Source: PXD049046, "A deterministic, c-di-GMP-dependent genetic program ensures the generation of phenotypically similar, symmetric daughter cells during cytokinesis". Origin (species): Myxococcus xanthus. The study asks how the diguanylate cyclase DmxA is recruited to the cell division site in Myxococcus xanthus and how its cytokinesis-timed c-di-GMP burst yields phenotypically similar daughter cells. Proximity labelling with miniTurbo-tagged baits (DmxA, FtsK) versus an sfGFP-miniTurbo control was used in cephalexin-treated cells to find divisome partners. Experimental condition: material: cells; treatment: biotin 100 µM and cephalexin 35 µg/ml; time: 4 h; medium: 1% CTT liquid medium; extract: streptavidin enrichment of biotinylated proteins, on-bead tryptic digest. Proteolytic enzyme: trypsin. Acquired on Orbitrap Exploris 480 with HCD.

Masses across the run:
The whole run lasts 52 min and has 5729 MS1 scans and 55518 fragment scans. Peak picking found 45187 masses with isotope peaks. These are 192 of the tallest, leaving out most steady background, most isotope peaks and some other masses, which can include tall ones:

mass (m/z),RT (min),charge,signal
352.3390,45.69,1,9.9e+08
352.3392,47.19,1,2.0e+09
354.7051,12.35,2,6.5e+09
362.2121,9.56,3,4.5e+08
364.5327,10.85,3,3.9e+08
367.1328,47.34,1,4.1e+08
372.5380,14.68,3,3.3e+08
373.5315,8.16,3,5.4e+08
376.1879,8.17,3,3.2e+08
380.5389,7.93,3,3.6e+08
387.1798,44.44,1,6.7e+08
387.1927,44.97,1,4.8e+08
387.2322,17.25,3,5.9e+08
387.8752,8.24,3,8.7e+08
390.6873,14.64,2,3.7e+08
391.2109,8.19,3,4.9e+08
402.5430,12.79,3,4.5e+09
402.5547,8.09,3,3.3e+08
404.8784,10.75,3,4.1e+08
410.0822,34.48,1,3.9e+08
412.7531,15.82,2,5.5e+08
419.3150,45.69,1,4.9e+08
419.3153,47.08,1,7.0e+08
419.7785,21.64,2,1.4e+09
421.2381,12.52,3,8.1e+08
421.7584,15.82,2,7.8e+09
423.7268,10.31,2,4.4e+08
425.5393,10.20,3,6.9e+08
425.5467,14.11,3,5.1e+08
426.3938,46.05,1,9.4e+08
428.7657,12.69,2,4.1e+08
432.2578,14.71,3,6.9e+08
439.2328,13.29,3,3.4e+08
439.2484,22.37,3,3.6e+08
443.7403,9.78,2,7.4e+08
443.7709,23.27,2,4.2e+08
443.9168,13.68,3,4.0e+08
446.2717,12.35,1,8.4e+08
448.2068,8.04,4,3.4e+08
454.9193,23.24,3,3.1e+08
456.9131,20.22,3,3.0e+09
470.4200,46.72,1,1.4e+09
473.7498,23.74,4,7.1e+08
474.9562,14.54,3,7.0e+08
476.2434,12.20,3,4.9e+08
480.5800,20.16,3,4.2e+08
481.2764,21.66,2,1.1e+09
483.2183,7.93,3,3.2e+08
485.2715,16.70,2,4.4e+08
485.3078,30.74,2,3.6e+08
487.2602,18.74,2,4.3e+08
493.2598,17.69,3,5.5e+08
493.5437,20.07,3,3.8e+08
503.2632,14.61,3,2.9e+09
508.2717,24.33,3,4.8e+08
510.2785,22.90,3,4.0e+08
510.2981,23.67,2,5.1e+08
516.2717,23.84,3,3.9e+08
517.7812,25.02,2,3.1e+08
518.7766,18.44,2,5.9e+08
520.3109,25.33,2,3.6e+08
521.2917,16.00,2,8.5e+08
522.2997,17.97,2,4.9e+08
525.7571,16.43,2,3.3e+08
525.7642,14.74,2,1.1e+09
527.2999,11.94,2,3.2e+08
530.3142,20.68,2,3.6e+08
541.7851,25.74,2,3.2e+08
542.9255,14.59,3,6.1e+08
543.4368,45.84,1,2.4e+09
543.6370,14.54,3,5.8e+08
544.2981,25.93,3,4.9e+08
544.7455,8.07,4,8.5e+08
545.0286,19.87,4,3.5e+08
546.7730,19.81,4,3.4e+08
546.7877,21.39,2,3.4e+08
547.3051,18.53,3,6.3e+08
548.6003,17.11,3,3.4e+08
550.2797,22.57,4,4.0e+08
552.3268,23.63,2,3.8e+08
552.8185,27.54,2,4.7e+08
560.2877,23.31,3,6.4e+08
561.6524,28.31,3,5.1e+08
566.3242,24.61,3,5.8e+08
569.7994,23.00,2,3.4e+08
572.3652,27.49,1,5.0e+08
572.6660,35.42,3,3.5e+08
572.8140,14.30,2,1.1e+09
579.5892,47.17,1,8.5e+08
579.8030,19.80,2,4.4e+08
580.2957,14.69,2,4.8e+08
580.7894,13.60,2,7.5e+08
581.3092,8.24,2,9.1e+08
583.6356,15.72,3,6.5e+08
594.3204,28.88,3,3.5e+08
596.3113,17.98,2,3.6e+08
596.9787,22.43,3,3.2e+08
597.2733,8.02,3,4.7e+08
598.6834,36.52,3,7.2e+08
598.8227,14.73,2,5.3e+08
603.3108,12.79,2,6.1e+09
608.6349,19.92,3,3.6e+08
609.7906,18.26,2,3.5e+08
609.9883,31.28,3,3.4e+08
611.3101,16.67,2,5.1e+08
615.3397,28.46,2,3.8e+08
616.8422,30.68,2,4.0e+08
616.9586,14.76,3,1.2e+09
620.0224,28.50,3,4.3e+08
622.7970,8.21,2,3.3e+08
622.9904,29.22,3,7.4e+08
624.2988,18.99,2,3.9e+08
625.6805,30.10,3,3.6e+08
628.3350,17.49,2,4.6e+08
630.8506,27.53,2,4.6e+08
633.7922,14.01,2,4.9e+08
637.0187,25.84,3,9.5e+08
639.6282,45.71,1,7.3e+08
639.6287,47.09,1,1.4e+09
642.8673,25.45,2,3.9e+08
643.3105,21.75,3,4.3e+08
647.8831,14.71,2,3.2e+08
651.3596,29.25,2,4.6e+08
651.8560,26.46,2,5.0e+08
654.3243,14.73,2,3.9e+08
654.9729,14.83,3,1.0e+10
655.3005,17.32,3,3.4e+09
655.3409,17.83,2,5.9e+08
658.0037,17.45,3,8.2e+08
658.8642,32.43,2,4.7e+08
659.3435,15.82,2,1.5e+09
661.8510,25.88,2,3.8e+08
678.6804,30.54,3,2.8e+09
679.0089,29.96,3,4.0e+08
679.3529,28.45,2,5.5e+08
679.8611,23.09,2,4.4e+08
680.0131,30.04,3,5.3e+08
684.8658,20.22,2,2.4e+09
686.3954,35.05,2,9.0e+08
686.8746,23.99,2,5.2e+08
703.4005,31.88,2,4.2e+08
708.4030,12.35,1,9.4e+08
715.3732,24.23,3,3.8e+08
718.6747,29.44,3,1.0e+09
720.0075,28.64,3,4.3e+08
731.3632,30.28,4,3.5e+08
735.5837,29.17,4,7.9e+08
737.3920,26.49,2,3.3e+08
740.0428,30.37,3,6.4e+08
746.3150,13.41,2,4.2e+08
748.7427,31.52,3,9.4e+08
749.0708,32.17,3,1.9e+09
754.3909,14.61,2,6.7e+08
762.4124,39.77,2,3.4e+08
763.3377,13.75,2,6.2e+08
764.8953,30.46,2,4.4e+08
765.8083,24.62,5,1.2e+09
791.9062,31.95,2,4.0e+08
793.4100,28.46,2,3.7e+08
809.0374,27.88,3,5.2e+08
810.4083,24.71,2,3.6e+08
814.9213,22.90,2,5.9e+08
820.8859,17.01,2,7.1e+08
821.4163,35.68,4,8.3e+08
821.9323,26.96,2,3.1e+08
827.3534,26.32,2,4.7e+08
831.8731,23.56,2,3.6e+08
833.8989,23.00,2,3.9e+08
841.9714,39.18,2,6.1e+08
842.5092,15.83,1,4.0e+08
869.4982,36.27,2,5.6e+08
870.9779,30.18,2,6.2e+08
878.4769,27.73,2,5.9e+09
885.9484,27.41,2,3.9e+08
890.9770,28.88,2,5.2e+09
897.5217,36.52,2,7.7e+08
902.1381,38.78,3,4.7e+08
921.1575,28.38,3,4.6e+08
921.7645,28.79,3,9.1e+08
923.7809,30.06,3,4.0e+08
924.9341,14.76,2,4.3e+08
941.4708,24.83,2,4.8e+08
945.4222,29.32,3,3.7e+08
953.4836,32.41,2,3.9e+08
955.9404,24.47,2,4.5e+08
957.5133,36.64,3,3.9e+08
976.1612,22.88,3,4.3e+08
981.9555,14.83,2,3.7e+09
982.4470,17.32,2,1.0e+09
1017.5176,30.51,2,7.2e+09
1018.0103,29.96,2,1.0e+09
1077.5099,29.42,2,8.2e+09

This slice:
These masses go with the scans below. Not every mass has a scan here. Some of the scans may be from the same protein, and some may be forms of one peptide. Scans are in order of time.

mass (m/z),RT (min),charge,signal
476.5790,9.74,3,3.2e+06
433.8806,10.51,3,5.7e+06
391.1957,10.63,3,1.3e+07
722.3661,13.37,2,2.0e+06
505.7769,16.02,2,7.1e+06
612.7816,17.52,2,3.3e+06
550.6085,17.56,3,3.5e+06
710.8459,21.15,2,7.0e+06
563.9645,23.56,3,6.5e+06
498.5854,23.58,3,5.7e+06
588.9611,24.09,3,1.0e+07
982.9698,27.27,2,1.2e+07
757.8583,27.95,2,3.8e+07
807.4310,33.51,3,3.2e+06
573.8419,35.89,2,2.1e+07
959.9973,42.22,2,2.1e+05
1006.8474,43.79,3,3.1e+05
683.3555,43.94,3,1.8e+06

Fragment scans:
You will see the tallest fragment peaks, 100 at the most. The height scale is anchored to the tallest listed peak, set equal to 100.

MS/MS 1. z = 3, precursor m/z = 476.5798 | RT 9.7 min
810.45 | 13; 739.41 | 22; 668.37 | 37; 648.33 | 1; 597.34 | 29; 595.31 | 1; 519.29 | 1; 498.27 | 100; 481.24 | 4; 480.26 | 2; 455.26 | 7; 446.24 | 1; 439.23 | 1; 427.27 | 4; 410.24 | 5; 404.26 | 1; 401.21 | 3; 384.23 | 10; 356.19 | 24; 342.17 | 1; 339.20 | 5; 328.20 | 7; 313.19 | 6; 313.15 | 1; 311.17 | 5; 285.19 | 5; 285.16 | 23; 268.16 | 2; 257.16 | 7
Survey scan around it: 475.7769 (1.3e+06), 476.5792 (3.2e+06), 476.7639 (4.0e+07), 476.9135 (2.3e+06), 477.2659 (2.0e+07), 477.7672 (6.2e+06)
Top hit: THSLINNEDTRK, probability 0.90
Protein: PrkA protein (prkA, Q1D060)
Identified fragments: 404.26 y_3, 439.23 b_4, 519.29 y_4, 595.31 y_10 2+, 648.33 y_5
Looks chimeric with: AAAAAVPPER, charge 2, m/z 476.76; its peaks: 285.16 b_4, 356.19 b_5, 401.21 y_3, 455.26 b_6, 498.27 y_4, 597.34 y_5, 668.37 y_6, 739.41 y_7, 810.45 y_8

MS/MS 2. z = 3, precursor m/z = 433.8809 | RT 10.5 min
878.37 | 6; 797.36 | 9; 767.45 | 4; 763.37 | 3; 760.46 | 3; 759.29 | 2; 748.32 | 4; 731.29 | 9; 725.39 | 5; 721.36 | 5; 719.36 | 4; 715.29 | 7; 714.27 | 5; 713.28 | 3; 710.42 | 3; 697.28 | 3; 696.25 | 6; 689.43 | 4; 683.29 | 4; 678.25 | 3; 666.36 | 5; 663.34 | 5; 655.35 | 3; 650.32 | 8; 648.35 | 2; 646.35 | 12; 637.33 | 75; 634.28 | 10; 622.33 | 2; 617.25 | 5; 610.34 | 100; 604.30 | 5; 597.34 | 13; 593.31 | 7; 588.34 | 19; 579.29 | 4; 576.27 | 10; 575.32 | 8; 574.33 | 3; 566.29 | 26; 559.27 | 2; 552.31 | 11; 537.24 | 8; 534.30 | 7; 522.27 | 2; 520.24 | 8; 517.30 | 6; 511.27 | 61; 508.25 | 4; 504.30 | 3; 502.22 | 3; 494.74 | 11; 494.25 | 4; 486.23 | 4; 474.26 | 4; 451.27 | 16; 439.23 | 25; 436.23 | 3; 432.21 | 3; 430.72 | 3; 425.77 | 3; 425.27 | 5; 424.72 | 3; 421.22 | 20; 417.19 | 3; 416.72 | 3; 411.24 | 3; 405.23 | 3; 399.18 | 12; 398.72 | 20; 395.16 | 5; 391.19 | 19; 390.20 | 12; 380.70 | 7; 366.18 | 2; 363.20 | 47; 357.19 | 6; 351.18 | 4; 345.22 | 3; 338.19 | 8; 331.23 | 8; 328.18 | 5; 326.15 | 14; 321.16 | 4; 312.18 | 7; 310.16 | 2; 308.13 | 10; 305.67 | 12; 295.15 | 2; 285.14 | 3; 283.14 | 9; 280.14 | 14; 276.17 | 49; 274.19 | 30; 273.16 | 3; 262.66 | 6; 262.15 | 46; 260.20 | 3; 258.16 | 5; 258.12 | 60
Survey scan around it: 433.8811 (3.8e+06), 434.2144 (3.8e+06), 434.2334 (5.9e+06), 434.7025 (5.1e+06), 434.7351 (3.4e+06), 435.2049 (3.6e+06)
Compared with scan 1, this peptide measures about 128.10 Da lighter. The peaks in common include scan 1's b_4. Moved by the same mass: that scan's y_3 to 276.17 (y_2 here), y_4 to 391.19 (y_3 here), y_5 to 520.24 (y_4 here).
Top hit: THSLINNEDTR, probability 0.99
Protein: PrkA protein (prkA, Q1D060)
Identified fragments: 258.16 y_2-H2O, 276.17 y_2, 308.13 b_3-H2O, 326.15 b_3, 391.19 y_3, 411.24 a_4, 421.22 b_4-H2O, 439.23 b_4, 502.22 y_4-H2O, 520.24 y_4, 534.30 b_5-H2O, 552.31 b_5, 617.25 y_5-NH3, 634.28 y_5, 648.35 b_6-H2O, 666.36 b_6, 731.29 y_6-NH3, 748.32 y_6, 763.37 b_7-NH3
Looks chimeric with: AC(cam)ADIYR, charge 2, m/z 434.70; its peaks: 451.27 y_3, 566.29 y_4, 637.33 y_5, 797.36 y_6

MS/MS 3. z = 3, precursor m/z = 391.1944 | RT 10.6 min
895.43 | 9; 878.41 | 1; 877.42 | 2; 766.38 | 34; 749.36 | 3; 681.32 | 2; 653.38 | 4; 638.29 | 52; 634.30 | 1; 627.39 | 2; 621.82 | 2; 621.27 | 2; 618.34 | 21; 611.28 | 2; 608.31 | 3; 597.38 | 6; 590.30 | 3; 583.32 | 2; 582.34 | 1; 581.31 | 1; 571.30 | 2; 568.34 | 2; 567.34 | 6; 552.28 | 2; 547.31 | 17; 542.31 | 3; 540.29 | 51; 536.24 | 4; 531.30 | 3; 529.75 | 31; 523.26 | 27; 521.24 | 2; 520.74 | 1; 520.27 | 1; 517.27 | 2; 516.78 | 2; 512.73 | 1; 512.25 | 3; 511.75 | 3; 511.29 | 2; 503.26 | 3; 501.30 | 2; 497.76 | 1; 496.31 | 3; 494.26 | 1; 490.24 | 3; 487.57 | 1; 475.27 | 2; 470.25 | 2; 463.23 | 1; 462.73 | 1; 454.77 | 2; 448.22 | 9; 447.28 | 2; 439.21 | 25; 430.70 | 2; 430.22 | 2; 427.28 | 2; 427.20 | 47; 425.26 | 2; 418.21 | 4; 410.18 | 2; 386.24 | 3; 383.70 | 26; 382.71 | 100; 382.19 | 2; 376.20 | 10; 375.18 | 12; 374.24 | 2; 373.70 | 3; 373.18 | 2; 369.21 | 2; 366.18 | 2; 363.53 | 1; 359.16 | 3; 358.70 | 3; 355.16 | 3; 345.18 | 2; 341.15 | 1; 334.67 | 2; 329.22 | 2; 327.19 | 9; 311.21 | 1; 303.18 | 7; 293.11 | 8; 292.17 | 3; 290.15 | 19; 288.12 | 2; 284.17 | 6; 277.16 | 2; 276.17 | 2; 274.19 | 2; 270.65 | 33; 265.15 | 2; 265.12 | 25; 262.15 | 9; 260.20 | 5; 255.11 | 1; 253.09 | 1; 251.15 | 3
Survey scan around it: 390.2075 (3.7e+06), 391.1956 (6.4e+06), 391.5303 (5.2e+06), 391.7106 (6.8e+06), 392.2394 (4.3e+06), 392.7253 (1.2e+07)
Top hit: IYEKDFNSR, probability 0.99
Protein: PrkA protein (prkA, Q1D060)
Identified fragments: 262.15 y_2, 277.16 b_2, 375.18 y_6-NH3 2+, 376.20 y_3, 383.70 y_6 2+, 439.21 y_7-H2O 2+, 448.22 y_7 2+, 520.74 y_8-H2O 2+, 523.26 y_4, 529.75 y_8 2+, 536.24 int. YEKD, 621.27 y_5-NH3, 638.29 y_5, 749.36 y_6-NH3, 766.38 y_6, 877.42 y_7-H2O, 878.41 y_7-NH3, 895.43 y_7

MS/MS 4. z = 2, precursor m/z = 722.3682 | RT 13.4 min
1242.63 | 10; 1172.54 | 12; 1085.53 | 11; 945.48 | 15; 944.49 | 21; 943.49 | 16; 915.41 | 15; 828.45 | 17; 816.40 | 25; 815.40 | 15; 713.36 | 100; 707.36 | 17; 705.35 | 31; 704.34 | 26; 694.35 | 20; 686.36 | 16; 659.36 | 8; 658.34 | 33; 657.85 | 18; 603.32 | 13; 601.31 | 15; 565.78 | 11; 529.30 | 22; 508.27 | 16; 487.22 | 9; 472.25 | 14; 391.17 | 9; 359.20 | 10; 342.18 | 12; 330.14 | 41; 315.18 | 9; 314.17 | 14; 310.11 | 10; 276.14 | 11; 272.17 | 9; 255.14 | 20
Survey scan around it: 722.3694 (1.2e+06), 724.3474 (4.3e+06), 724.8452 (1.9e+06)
Top hit: ESNREGLEGISPR, probability 0.90
Protein: PrkA protein (prkA, Q1D060)
Identified fragments: 255.14 y_2-NH3, 272.17 y_2, 342.18 y_3-NH3, 359.20 y_3, 487.22 b_4, 529.30 y_5, 657.85 y_12 2+, 658.34 y_6, 713.36 prec-H2O 2+, 828.45 y_8, 915.41 b_8, 1085.53 b_10, 1172.54 b_11

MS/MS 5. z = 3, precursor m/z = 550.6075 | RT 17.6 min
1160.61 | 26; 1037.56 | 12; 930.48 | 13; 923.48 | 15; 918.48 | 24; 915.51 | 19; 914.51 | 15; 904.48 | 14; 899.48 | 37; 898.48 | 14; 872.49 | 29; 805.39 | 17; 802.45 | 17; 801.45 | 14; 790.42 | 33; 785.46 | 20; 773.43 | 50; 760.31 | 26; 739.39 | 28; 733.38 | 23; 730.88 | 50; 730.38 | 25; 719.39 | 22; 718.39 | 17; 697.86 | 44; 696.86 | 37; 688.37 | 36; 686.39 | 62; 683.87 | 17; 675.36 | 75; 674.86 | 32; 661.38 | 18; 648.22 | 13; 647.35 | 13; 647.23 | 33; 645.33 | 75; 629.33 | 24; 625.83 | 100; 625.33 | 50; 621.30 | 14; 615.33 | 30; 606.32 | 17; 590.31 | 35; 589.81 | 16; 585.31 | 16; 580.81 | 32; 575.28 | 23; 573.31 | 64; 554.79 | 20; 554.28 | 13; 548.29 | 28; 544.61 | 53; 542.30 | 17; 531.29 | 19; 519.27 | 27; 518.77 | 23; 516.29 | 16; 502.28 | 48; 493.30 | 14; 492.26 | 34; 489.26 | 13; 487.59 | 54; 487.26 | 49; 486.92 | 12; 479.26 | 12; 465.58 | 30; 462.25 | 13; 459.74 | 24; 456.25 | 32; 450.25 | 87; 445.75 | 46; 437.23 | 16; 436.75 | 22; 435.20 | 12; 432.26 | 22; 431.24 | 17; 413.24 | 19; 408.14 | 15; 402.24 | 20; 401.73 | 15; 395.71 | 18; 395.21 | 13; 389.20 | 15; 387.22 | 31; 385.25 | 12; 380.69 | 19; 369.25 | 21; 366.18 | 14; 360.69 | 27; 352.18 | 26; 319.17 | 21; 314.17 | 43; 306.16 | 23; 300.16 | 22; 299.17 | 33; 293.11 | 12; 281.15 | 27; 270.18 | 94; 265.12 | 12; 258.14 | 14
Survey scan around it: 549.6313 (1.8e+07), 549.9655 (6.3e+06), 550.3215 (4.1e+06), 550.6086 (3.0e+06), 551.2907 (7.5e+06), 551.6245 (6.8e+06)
Top hit: QEYEDIVKNEVQR, probability 0.99
Protein: PrkA protein (prkA, Q1D060)
Identified fragments: 387.22 y_6 2+, 402.24 y_3, 436.75 y_7 2+, 542.30 y_9-NH3 2+, 544.61 prec-H2O 3+, 606.32 y_10-H2O 2+, 615.33 y_10 2+, 645.33 y_5, 647.23 b_5-H2O, 648.22 b_5-NH3, 696.86 y_11 2+, 760.31 b_6-H2O, 773.43 y_6, 872.49 y_7
Looks chimeric with: GLQVAAAHTEHVLGSR, charge 3, m/z 549.30; its peaks: 299.17 b_3, 319.17 y_3, 432.26 y_4, 898.48 y_8

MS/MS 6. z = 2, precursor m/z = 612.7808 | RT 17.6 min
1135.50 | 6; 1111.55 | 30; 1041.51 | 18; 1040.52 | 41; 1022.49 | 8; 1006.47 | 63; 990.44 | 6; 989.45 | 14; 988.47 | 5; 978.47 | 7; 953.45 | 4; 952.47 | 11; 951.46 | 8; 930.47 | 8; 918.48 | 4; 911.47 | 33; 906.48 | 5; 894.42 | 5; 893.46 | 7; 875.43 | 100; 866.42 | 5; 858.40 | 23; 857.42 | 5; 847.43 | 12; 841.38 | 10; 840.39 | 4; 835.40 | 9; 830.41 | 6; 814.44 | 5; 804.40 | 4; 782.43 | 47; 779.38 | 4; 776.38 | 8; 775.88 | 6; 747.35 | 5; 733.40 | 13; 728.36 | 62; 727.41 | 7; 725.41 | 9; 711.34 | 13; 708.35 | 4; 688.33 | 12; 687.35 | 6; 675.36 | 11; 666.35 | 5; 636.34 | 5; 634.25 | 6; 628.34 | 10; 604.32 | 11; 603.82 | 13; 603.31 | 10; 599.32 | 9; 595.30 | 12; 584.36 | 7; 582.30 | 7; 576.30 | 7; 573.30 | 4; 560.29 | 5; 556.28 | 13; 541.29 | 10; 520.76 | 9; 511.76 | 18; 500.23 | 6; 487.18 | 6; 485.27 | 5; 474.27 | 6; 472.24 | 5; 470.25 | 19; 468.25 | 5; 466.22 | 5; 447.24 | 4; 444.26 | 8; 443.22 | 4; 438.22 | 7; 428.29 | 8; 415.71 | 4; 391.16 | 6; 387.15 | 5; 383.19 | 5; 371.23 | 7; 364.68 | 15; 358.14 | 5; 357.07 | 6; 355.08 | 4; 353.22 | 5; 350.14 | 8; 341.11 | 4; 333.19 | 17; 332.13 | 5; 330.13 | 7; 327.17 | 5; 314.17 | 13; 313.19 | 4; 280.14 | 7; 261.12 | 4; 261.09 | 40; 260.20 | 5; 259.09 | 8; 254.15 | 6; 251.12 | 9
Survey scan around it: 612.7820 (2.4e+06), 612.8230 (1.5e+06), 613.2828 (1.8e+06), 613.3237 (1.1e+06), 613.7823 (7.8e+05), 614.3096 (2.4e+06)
Top hit: KLENNEFMEA, probability 0.99
Protein: PrkA protein (prkA, Q1D060)
Identified fragments: 332.13 y_3-H2O, 350.14 y_3, 353.22 b_3-H2O, 358.14 int. ENN, 364.68 b_6 2+, 371.23 b_3, 391.16 int. NEF, 438.22 b_7 2+, 468.25 b_4-NH3, 485.27 b_4, 487.18 int. ENNE, 582.30 b_5-NH3, 599.32 b_5, 711.34 b_6-NH3, 728.36 b_6, 847.43 a_7, 857.42 b_7-H2O, 858.40 b_7-NH3, 875.43 b_7, 978.47 a_8, 988.47 b_8-H2O, 989.45 b_8-NH3, 1006.47 b_8, 1135.50 b_9

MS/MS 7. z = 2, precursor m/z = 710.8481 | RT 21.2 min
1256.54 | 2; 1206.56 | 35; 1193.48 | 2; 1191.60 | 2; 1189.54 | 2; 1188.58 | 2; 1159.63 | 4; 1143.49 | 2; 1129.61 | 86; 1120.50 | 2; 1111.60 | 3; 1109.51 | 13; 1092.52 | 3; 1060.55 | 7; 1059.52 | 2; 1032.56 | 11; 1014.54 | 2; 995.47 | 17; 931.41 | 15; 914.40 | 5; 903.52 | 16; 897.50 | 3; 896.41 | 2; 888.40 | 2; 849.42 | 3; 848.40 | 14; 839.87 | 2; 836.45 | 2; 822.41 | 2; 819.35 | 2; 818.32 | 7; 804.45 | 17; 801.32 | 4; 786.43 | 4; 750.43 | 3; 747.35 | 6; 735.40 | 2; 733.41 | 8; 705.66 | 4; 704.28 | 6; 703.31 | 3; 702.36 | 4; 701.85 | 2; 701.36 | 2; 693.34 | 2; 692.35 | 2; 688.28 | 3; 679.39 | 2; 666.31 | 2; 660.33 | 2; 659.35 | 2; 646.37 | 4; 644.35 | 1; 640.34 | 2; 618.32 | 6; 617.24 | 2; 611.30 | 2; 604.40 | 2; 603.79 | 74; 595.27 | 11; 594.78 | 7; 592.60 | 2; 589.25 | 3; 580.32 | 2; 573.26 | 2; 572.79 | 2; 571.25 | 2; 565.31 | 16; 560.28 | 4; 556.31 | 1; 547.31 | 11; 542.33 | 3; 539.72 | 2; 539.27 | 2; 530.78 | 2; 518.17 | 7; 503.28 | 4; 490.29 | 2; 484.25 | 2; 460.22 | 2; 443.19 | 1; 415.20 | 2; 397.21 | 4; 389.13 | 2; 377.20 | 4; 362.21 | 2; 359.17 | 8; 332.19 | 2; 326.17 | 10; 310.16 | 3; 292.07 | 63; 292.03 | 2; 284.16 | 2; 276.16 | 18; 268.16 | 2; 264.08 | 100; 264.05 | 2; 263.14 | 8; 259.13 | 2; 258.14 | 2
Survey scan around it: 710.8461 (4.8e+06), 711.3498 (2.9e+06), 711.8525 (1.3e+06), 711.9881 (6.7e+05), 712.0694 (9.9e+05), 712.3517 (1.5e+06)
Top hit: TLPNFTEDNIKE, probability 0.99
Protein: PrkA protein (prkA, Q1D060)
Identified fragments: 258.14 y_2-H2O, 259.13 y_2-NH3, 276.16 y_2, 359.17 int. PNF, 460.22 int. PNFT, 503.28 y_4, 594.78 y_10-H2O 2+, 595.27 y_10-NH3 2+, 603.79 y_10 2+, 660.33 y_11 2+, 701.85 prec-H2O 2+, 747.35 y_6, 848.40 y_7, 995.47 y_8, 1109.51 y_9, 1189.54 y_10-NH3, 1206.56 y_10

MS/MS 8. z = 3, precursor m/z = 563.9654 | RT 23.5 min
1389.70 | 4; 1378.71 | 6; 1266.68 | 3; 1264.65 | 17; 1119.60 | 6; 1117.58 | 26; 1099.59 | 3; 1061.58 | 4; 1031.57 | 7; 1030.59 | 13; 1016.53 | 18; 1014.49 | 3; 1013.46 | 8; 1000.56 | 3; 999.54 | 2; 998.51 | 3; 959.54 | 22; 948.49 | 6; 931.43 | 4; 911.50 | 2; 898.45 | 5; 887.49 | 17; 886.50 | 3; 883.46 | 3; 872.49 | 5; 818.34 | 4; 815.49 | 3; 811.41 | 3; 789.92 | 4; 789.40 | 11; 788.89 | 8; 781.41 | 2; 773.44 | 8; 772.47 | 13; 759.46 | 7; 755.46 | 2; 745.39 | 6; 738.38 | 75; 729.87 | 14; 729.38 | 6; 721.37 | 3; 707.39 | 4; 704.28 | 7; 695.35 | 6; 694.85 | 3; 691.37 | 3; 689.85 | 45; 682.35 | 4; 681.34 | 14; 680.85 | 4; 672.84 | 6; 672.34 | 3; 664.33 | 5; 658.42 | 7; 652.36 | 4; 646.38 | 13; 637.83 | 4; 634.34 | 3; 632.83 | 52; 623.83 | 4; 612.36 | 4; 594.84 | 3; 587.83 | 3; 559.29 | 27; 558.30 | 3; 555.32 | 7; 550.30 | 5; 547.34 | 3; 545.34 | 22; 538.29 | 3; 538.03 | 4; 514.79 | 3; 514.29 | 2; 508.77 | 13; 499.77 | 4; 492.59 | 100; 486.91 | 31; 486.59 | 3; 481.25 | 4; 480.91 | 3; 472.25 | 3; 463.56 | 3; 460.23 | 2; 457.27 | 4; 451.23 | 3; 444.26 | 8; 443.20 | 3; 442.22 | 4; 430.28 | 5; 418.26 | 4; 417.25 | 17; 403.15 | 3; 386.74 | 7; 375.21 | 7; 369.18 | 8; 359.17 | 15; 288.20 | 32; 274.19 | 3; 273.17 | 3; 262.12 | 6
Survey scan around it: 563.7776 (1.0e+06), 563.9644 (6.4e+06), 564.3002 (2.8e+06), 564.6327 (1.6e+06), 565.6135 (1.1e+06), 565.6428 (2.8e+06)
Compared with scan 7, the neutral mass is about 269.19 Da heavier. Moved by the same mass: scan 7's y_2 to 545.34 (y_4 here), y_4 to 772.47 (y_6 here), y_6 to 1016.53 (y_8 here), y_7 to 1117.58 (y_9 here), y_8 to 1264.65 (y_10 here).
Top hit: TLPNFTEDNIKELR, probability 0.99
Protein: PrkA protein (prkA, Q1D060)
Identified fragments: 262.12 int. NF, 273.17 y_4 2+, 288.20 y_2, 359.17 int. PNF, 386.74 y_6 2+, 417.25 y_3, 444.26 y_7 2+, 472.25 int. LPNF, 492.59 y_12 3+, 499.77 y_8-H2O 2+, 508.77 y_8 2+, 545.34 y_4, 558.30 prec-NH3 3+, 559.29 y_9 2+, 623.83 y_10-H2O 2+, 632.83 y_10 2+, 658.42 y_5, 680.85 y_11-H2O 2+, 681.34 y_11-NH3 2+, 689.85 y_11 2+, 729.87 y_12-NH3 2+, 738.38 y_12 2+, 772.47 y_6, 887.49 y_7, 1016.53 y_8, 1099.59 y_9-H2O, 1117.58 y_9, 1264.65 y_10, 1378.71 y_11

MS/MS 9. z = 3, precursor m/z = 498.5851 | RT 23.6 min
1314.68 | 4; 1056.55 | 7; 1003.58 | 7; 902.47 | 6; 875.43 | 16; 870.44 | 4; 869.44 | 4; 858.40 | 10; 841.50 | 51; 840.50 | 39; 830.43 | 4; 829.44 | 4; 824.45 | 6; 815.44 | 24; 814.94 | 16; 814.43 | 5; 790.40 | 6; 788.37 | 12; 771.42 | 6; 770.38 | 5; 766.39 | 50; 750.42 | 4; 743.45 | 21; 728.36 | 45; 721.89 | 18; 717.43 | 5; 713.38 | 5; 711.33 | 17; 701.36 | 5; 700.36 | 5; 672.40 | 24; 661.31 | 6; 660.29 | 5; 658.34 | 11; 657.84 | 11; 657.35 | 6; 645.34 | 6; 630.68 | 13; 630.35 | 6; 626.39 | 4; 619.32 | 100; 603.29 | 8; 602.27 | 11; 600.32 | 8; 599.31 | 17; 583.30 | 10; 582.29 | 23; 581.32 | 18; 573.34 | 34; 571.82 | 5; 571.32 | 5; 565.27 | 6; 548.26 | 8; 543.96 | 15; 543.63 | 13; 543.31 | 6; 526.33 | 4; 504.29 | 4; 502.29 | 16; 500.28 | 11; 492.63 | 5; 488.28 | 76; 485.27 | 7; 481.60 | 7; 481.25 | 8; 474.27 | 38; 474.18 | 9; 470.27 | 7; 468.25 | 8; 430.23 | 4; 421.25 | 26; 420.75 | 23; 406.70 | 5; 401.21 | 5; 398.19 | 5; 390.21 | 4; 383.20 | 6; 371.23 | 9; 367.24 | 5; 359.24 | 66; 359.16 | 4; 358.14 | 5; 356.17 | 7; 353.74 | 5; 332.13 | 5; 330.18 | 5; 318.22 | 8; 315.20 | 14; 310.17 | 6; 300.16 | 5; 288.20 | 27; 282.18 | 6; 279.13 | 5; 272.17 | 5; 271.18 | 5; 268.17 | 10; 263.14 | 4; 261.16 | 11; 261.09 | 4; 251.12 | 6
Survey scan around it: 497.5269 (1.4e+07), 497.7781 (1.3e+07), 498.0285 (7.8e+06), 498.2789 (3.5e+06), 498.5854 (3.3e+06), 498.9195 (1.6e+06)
Relative to scan 6, this peptide measures about 269.19 Da heavier. Shared peaks include that scan's b_3, b_4, b_5, b_6 and b_7. Shifted by that mass: scan 6's y_3 to 619.32 (y_5 here).
Top hit: KLENNEFMEALR, probability 0.99
Protein: PrkA protein (prkA, Q1D060)
Identified fragments: 271.18 y_2-NH3, 288.20 y_2, 300.16 b_5 2+, 310.17 y_5 2+, 332.13 int. MEA, 356.17 b_6-NH3 2+, 358.14 int. ENN, 359.24 y_3, 371.23 b_3, 468.25 b_4-NH3, 470.27 y_4-H2O, 485.27 b_4, 488.28 y_4, 571.32 a_5, 582.29 b_5-NH3, 599.31 b_5, 619.32 y_5, 700.36 a_6, 711.33 b_6-NH3, 728.36 b_6, 766.39 y_6, 858.40 b_7-NH3, 875.43 b_7
Looks chimeric with: VFISVKDDDKPAVVDLAR, charge 4, m/z 497.53; its peaks: 474.27 y_4, 573.34 y_5, 672.40 y_6, 840.50 y_8

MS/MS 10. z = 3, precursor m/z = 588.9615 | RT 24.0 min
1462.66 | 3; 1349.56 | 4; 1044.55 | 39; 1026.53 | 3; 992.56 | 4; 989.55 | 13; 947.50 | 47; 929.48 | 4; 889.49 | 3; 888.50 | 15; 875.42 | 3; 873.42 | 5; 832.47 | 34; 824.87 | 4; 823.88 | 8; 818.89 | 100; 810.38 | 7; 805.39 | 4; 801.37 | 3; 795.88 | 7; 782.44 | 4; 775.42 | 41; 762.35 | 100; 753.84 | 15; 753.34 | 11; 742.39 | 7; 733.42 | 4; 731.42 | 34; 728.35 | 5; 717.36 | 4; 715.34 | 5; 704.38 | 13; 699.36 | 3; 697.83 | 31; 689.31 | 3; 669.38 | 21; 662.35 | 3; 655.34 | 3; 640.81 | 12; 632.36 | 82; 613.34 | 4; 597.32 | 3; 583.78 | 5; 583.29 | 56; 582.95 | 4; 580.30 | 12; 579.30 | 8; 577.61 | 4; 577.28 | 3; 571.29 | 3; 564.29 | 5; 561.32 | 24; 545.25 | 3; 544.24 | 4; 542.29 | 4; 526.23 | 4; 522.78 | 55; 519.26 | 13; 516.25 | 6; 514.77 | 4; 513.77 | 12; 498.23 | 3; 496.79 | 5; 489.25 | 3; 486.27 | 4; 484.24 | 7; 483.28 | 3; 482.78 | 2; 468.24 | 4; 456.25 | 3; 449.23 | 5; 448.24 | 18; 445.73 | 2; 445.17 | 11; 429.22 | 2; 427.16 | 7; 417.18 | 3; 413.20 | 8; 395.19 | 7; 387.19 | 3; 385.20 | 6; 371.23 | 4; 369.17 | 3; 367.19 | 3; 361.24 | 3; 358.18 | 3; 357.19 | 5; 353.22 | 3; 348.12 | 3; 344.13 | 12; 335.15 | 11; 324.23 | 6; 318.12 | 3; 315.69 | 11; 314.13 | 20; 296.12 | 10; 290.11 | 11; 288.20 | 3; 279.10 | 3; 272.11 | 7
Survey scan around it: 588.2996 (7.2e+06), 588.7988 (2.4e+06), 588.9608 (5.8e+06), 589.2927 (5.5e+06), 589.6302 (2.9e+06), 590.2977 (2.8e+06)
Against scan 9, this peptide measures about 271.13 Da heavier. Shared peaks include that scan's b_3, b_6 and b_7. Moved by the same mass, divided by the ion's charge: that scan's y_5 2+ to 445.73 (y_7 2+ here).
Top hit: KLENNEFMEALRDR, probability 0.99
Protein: PrkA protein (prkA, Q1D060)
Identified fragments: 315.69 y_5 2+, 353.22 b_3-H2O, 371.23 b_3, 429.22 y_3-NH3, 445.73 y_7 2+, 468.24 b_4-NH3, 519.26 y_8 2+, 542.29 y_4-NH3, 582.95 prec-H2O 3+, 583.29 prec-NH3 3+, 583.78 y_9 2+, 613.34 y_5-NH3, 640.81 y_10 2+, 689.31 y_11-NH3 2+, 697.83 y_11 2+, 728.35 b_6, 742.39 y_6-NH3, 753.34 y_12-H2O 2+, 753.84 y_12-NH3 2+, 762.35 y_12 2+, 795.88 b_13 2+, 810.38 y_13-NH3 2+, 818.89 y_13 2+, 873.42 y_7-NH3, 875.42 b_7
Looks chimeric with: MPDTVALLC(cam)R, charge 2, m/z 588.30; its peaks: 335.15 y_2, 344.13 b_3, 445.17 b_4, 448.24 y_3, 544.24 b_5, 561.32 y_4, 632.36 y_5, 731.42 y_6, 832.47 y_7, 947.50 y_8, 1044.55 y_9

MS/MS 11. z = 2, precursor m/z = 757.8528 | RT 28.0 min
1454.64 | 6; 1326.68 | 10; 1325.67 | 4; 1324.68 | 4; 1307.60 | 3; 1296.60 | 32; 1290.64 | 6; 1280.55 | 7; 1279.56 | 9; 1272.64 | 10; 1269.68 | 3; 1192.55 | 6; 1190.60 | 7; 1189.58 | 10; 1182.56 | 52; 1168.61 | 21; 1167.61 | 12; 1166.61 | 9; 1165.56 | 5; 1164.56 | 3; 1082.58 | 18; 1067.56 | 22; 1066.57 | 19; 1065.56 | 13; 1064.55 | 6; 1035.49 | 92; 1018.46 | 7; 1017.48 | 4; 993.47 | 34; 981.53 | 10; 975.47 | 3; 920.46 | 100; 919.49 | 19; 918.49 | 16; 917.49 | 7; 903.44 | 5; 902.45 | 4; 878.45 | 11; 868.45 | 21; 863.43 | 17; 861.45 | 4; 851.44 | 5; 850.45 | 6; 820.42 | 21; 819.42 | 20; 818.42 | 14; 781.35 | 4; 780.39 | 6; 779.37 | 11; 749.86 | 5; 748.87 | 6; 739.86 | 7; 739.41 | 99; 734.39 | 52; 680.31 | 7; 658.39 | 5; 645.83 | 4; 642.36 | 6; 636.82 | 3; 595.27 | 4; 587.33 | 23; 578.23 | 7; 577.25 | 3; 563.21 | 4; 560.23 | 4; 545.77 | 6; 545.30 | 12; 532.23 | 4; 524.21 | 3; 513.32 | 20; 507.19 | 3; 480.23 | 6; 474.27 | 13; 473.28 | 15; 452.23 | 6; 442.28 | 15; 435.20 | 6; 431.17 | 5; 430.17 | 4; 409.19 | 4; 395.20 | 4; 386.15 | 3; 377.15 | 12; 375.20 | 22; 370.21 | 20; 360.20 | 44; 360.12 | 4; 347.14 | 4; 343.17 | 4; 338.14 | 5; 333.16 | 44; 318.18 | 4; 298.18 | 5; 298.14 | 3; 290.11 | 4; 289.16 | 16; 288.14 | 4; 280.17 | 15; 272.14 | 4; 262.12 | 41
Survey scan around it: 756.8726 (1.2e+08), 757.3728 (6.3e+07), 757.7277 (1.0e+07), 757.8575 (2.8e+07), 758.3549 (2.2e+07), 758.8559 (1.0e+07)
Top hit: AFNFDGEFNIANR, probability 0.99
Protein: PrkA protein (prkA, Q1D060)
Identified fragments: 272.14 y_2-NH3, 289.16 y_2, 333.16 b_3, 343.17 y_3-NH3, 360.20 y_3, 377.15 int. NFD, 409.19 int. FNF, 452.23 a_4, 473.28 y_4, 480.23 b_4, 524.21 int. FNFD, 577.25 b_5-H2O, 587.33 y_5, 734.39 y_6, 863.43 y_7, 902.45 y_8-H2O, 903.44 y_8-NH3, 920.46 y_8, 1017.48 y_9-H2O, 1018.46 y_9-NH3, 1035.49 y_9, 1164.56 y_10-H2O, 1182.56 y_10, 1279.56 y_11-NH3, 1296.60 y_11
Looks chimeric with: KFESGMVVDPVTIEPEAPLGR, charge 3, m/z 757.73; its peaks: 442.28 y_4, 513.32 y_5, 642.36 y_6, 680.31 b_6, 739.41 y_7, 779.37 b_7, 868.45 y_8, 878.45 b_8, 981.53 y_9, 993.47 b_9, 1082.58 y_10, 1290.64 b_12

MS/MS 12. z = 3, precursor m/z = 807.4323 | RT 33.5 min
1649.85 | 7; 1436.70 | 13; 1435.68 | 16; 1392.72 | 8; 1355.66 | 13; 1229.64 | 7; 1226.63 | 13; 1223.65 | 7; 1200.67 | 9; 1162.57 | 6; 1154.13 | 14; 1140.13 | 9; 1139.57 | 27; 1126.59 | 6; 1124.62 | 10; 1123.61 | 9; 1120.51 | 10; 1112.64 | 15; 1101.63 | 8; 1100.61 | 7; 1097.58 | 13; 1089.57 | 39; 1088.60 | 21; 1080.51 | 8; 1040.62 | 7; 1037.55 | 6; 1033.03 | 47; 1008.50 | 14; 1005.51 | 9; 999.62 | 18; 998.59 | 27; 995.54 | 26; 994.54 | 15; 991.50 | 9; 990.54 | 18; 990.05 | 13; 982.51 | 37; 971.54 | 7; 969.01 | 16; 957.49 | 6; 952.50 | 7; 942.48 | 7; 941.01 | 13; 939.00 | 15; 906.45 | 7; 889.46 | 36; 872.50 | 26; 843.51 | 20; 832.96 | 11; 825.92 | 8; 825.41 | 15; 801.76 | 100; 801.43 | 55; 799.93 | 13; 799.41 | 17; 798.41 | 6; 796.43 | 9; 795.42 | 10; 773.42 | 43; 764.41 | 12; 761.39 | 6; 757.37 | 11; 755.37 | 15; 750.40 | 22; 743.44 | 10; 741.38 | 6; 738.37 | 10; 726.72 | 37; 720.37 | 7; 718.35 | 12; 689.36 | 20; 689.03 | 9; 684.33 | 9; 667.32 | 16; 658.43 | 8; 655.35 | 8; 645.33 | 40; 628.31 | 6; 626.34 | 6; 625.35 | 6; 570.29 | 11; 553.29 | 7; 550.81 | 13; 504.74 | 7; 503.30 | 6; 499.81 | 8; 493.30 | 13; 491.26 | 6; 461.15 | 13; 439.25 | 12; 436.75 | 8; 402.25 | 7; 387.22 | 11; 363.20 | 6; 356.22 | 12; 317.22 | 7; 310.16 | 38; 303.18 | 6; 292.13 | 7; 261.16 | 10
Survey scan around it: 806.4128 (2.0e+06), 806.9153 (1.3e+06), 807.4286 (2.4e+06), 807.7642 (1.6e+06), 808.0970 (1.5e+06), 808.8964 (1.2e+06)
Relative to scan 5, this peptide measures about 770.47 Da heavier. Shared peaks include that scan's y_3, y_5, y_6, y_6 2+, y_7 and y_7 2+.
Top hit: ELLTSVKQEYEDIVKNEVQR, probability 0.90
Protein: PrkA protein (prkA, Q1D060)
Identified fragments: 303.18 y_2, 356.22 b_3, 387.22 y_6 2+, 402.25 y_3, 436.75 y_7 2+, 439.25 b_4-H2O, 493.30 y_8 2+, 550.81 y_9 2+, 625.35 b_6-H2O, 628.31 y_5-NH3, 645.33 y_5, 689.03 y_17 3+, 689.36 y_17 3+ isotope, 718.35 b_12 2+, 726.72 y_18 3+, 761.39 y_12 2+, 764.41 y_19 3+, 773.42 y_6, 801.43 prec-H2O 3+, 801.76 prec-NH3 3+, 825.41 y_13 2+, 872.50 y_7, 889.46 y_14 2+, 939.00 y_15 2+, 982.51 y_16 2+, 1033.03 y_17 2+, 1089.57 y_18 2+, 1100.61 y_9, 1229.64 y_10, 1392.72 y_11, 1435.68 b_12

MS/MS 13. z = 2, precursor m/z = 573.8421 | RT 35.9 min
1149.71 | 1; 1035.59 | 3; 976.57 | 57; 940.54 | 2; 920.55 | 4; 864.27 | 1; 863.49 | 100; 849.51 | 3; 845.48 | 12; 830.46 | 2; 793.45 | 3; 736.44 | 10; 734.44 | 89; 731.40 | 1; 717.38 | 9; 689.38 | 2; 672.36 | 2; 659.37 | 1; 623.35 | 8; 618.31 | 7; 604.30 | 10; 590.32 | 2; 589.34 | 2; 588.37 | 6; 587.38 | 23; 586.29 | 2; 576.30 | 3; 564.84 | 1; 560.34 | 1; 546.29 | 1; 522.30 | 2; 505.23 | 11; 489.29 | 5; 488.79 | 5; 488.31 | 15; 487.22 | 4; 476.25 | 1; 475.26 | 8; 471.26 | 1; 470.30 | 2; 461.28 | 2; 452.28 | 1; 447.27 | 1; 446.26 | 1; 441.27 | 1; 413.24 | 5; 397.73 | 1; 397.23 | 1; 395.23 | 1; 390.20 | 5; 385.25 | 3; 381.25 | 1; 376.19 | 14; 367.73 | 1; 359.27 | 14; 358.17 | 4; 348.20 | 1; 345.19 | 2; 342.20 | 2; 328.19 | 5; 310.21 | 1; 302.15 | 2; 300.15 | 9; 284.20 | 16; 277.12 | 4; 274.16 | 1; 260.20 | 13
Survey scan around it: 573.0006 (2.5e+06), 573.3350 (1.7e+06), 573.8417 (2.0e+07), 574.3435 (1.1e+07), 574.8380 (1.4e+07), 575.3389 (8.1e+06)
Top hit: GIIEFVEVLK, probability 0.99
Protein: PrkA protein (prkA, Q1D060)
Identified fragments: 260.20 y_2, 277.12 int. EF, 284.20 b_3, 328.19 int. VEV, 342.20 int. EVL, 358.17 int. EFV-H2O, 359.27 y_3, 367.73 y_6 2+, 376.19 int. EFV, 385.25 a_4, 390.20 int. IEF, 395.23 b_4-H2O, 413.24 b_4, 441.27 int. VEVL, 470.30 y_4-H2O, 475.26 int. FVEV, 488.31 y_4, 488.79 y_8 2+, 489.29 y_8 2+ isotope, 505.23 int. EFVE, 564.84 prec-H2O 2+, 587.38 y_5, 734.44 y_6, 845.48 y_7-H2O, 863.49 y_7, 976.57 y_8

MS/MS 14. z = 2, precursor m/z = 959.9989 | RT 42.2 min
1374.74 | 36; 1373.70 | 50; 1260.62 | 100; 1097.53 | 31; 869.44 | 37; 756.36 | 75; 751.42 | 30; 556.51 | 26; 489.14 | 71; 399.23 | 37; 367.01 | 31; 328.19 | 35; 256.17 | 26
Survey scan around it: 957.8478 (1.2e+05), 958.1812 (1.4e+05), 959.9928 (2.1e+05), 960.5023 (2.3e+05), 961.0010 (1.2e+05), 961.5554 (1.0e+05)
Top hit: LDVAFLYDLLGASQEHK, probability 0.90
Protein: PrkA protein (prkA, Q1D060)
Identified fragments: 328.19 b_3, 399.23 b_4, 756.36 y_7, 869.44 y_8, 1260.62 y_11, 1373.70 y_12

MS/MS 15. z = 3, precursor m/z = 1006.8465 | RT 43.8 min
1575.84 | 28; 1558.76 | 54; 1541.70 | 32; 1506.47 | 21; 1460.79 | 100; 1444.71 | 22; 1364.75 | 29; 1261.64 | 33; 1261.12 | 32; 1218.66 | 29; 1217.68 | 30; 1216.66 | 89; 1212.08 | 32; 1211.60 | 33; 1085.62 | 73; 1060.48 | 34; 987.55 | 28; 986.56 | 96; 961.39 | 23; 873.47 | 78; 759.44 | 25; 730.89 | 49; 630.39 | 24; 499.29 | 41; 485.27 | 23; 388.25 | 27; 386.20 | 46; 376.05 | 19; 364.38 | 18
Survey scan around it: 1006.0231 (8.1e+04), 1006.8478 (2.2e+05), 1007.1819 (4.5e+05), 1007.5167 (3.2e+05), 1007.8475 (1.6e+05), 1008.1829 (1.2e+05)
Top hit: ISNALVSDKGEGC(cam)INPFMVLNELEAGLK, probability 0.90
Protein: PrkA protein (prkA, Q1D060)
Identified fragments: 386.20 b_4, 388.25 y_4, 485.27 y_9-NH3 2+, 499.29 b_5, 630.39 y_6, 730.89 y_13 2+, 759.44 y_7, 873.47 y_8, 986.56 y_9, 1085.62 y_10, 1216.66 y_11, 1444.71 b_14, 1460.79 y_13, 1558.76 b_15

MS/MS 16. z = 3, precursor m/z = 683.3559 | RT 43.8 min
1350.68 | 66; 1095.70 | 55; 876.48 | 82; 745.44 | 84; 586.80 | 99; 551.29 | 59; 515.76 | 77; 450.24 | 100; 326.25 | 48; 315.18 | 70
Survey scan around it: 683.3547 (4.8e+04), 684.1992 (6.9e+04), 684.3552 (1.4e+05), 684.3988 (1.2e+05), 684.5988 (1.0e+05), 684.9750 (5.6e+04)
Top hit: HIAPHTLEMAAMWAVLTR, probability 0.90
Protein: PrkA protein (prkA, Q1D060)
Identified fragments: 450.24 b_8 2+, 515.76 b_9 2+, 551.29 b_10 2+, 586.80 b_11 2+, 745.44 y_6, 876.48 y_7

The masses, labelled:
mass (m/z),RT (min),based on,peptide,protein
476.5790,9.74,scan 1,THSLINNEDTRK,prkA
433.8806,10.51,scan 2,THSLINNEDTR,prkA
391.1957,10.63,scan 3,IYEKDFNSR,prkA
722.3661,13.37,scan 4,ESNREGLEGISPR,prkA
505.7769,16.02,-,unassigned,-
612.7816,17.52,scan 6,KLENNEFMEA,prkA
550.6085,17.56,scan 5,QEYEDIVKNEVQR,prkA
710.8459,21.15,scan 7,TLPNFTEDNIKE,prkA
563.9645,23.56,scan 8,TLPNFTEDNIKELR,prkA
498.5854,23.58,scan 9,KLENNEFMEALR,prkA
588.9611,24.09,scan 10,KLENNEFMEALRDR,prkA
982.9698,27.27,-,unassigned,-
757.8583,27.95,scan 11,AFNFDGEFNIANR,prkA
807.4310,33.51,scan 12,ELLTSVKQEYEDIVKNEVQR,prkA
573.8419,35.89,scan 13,GIIEFVEVLK,prkA
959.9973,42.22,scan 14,LDVAFLYDLLGASQEHK,prkA
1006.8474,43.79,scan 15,ISNALVSDKGEGC(cam)INPFMVLNELEAGLK,prkA
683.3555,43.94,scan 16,HIAPHTLEMAAMWAVLTR,prkA

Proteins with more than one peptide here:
- Scans 1, 2, 3, 4, 5, 6, 7, 8, 9, 10, 11, 12, 13, 14, 15 and 16: 16 peptides of PrkA protein (prkA, Q1D060). These scans cover residues 285-324, 350-363, 381-389, 395-412, 434-447, 449-461, 467-506 and 510-529 of its 687 residues.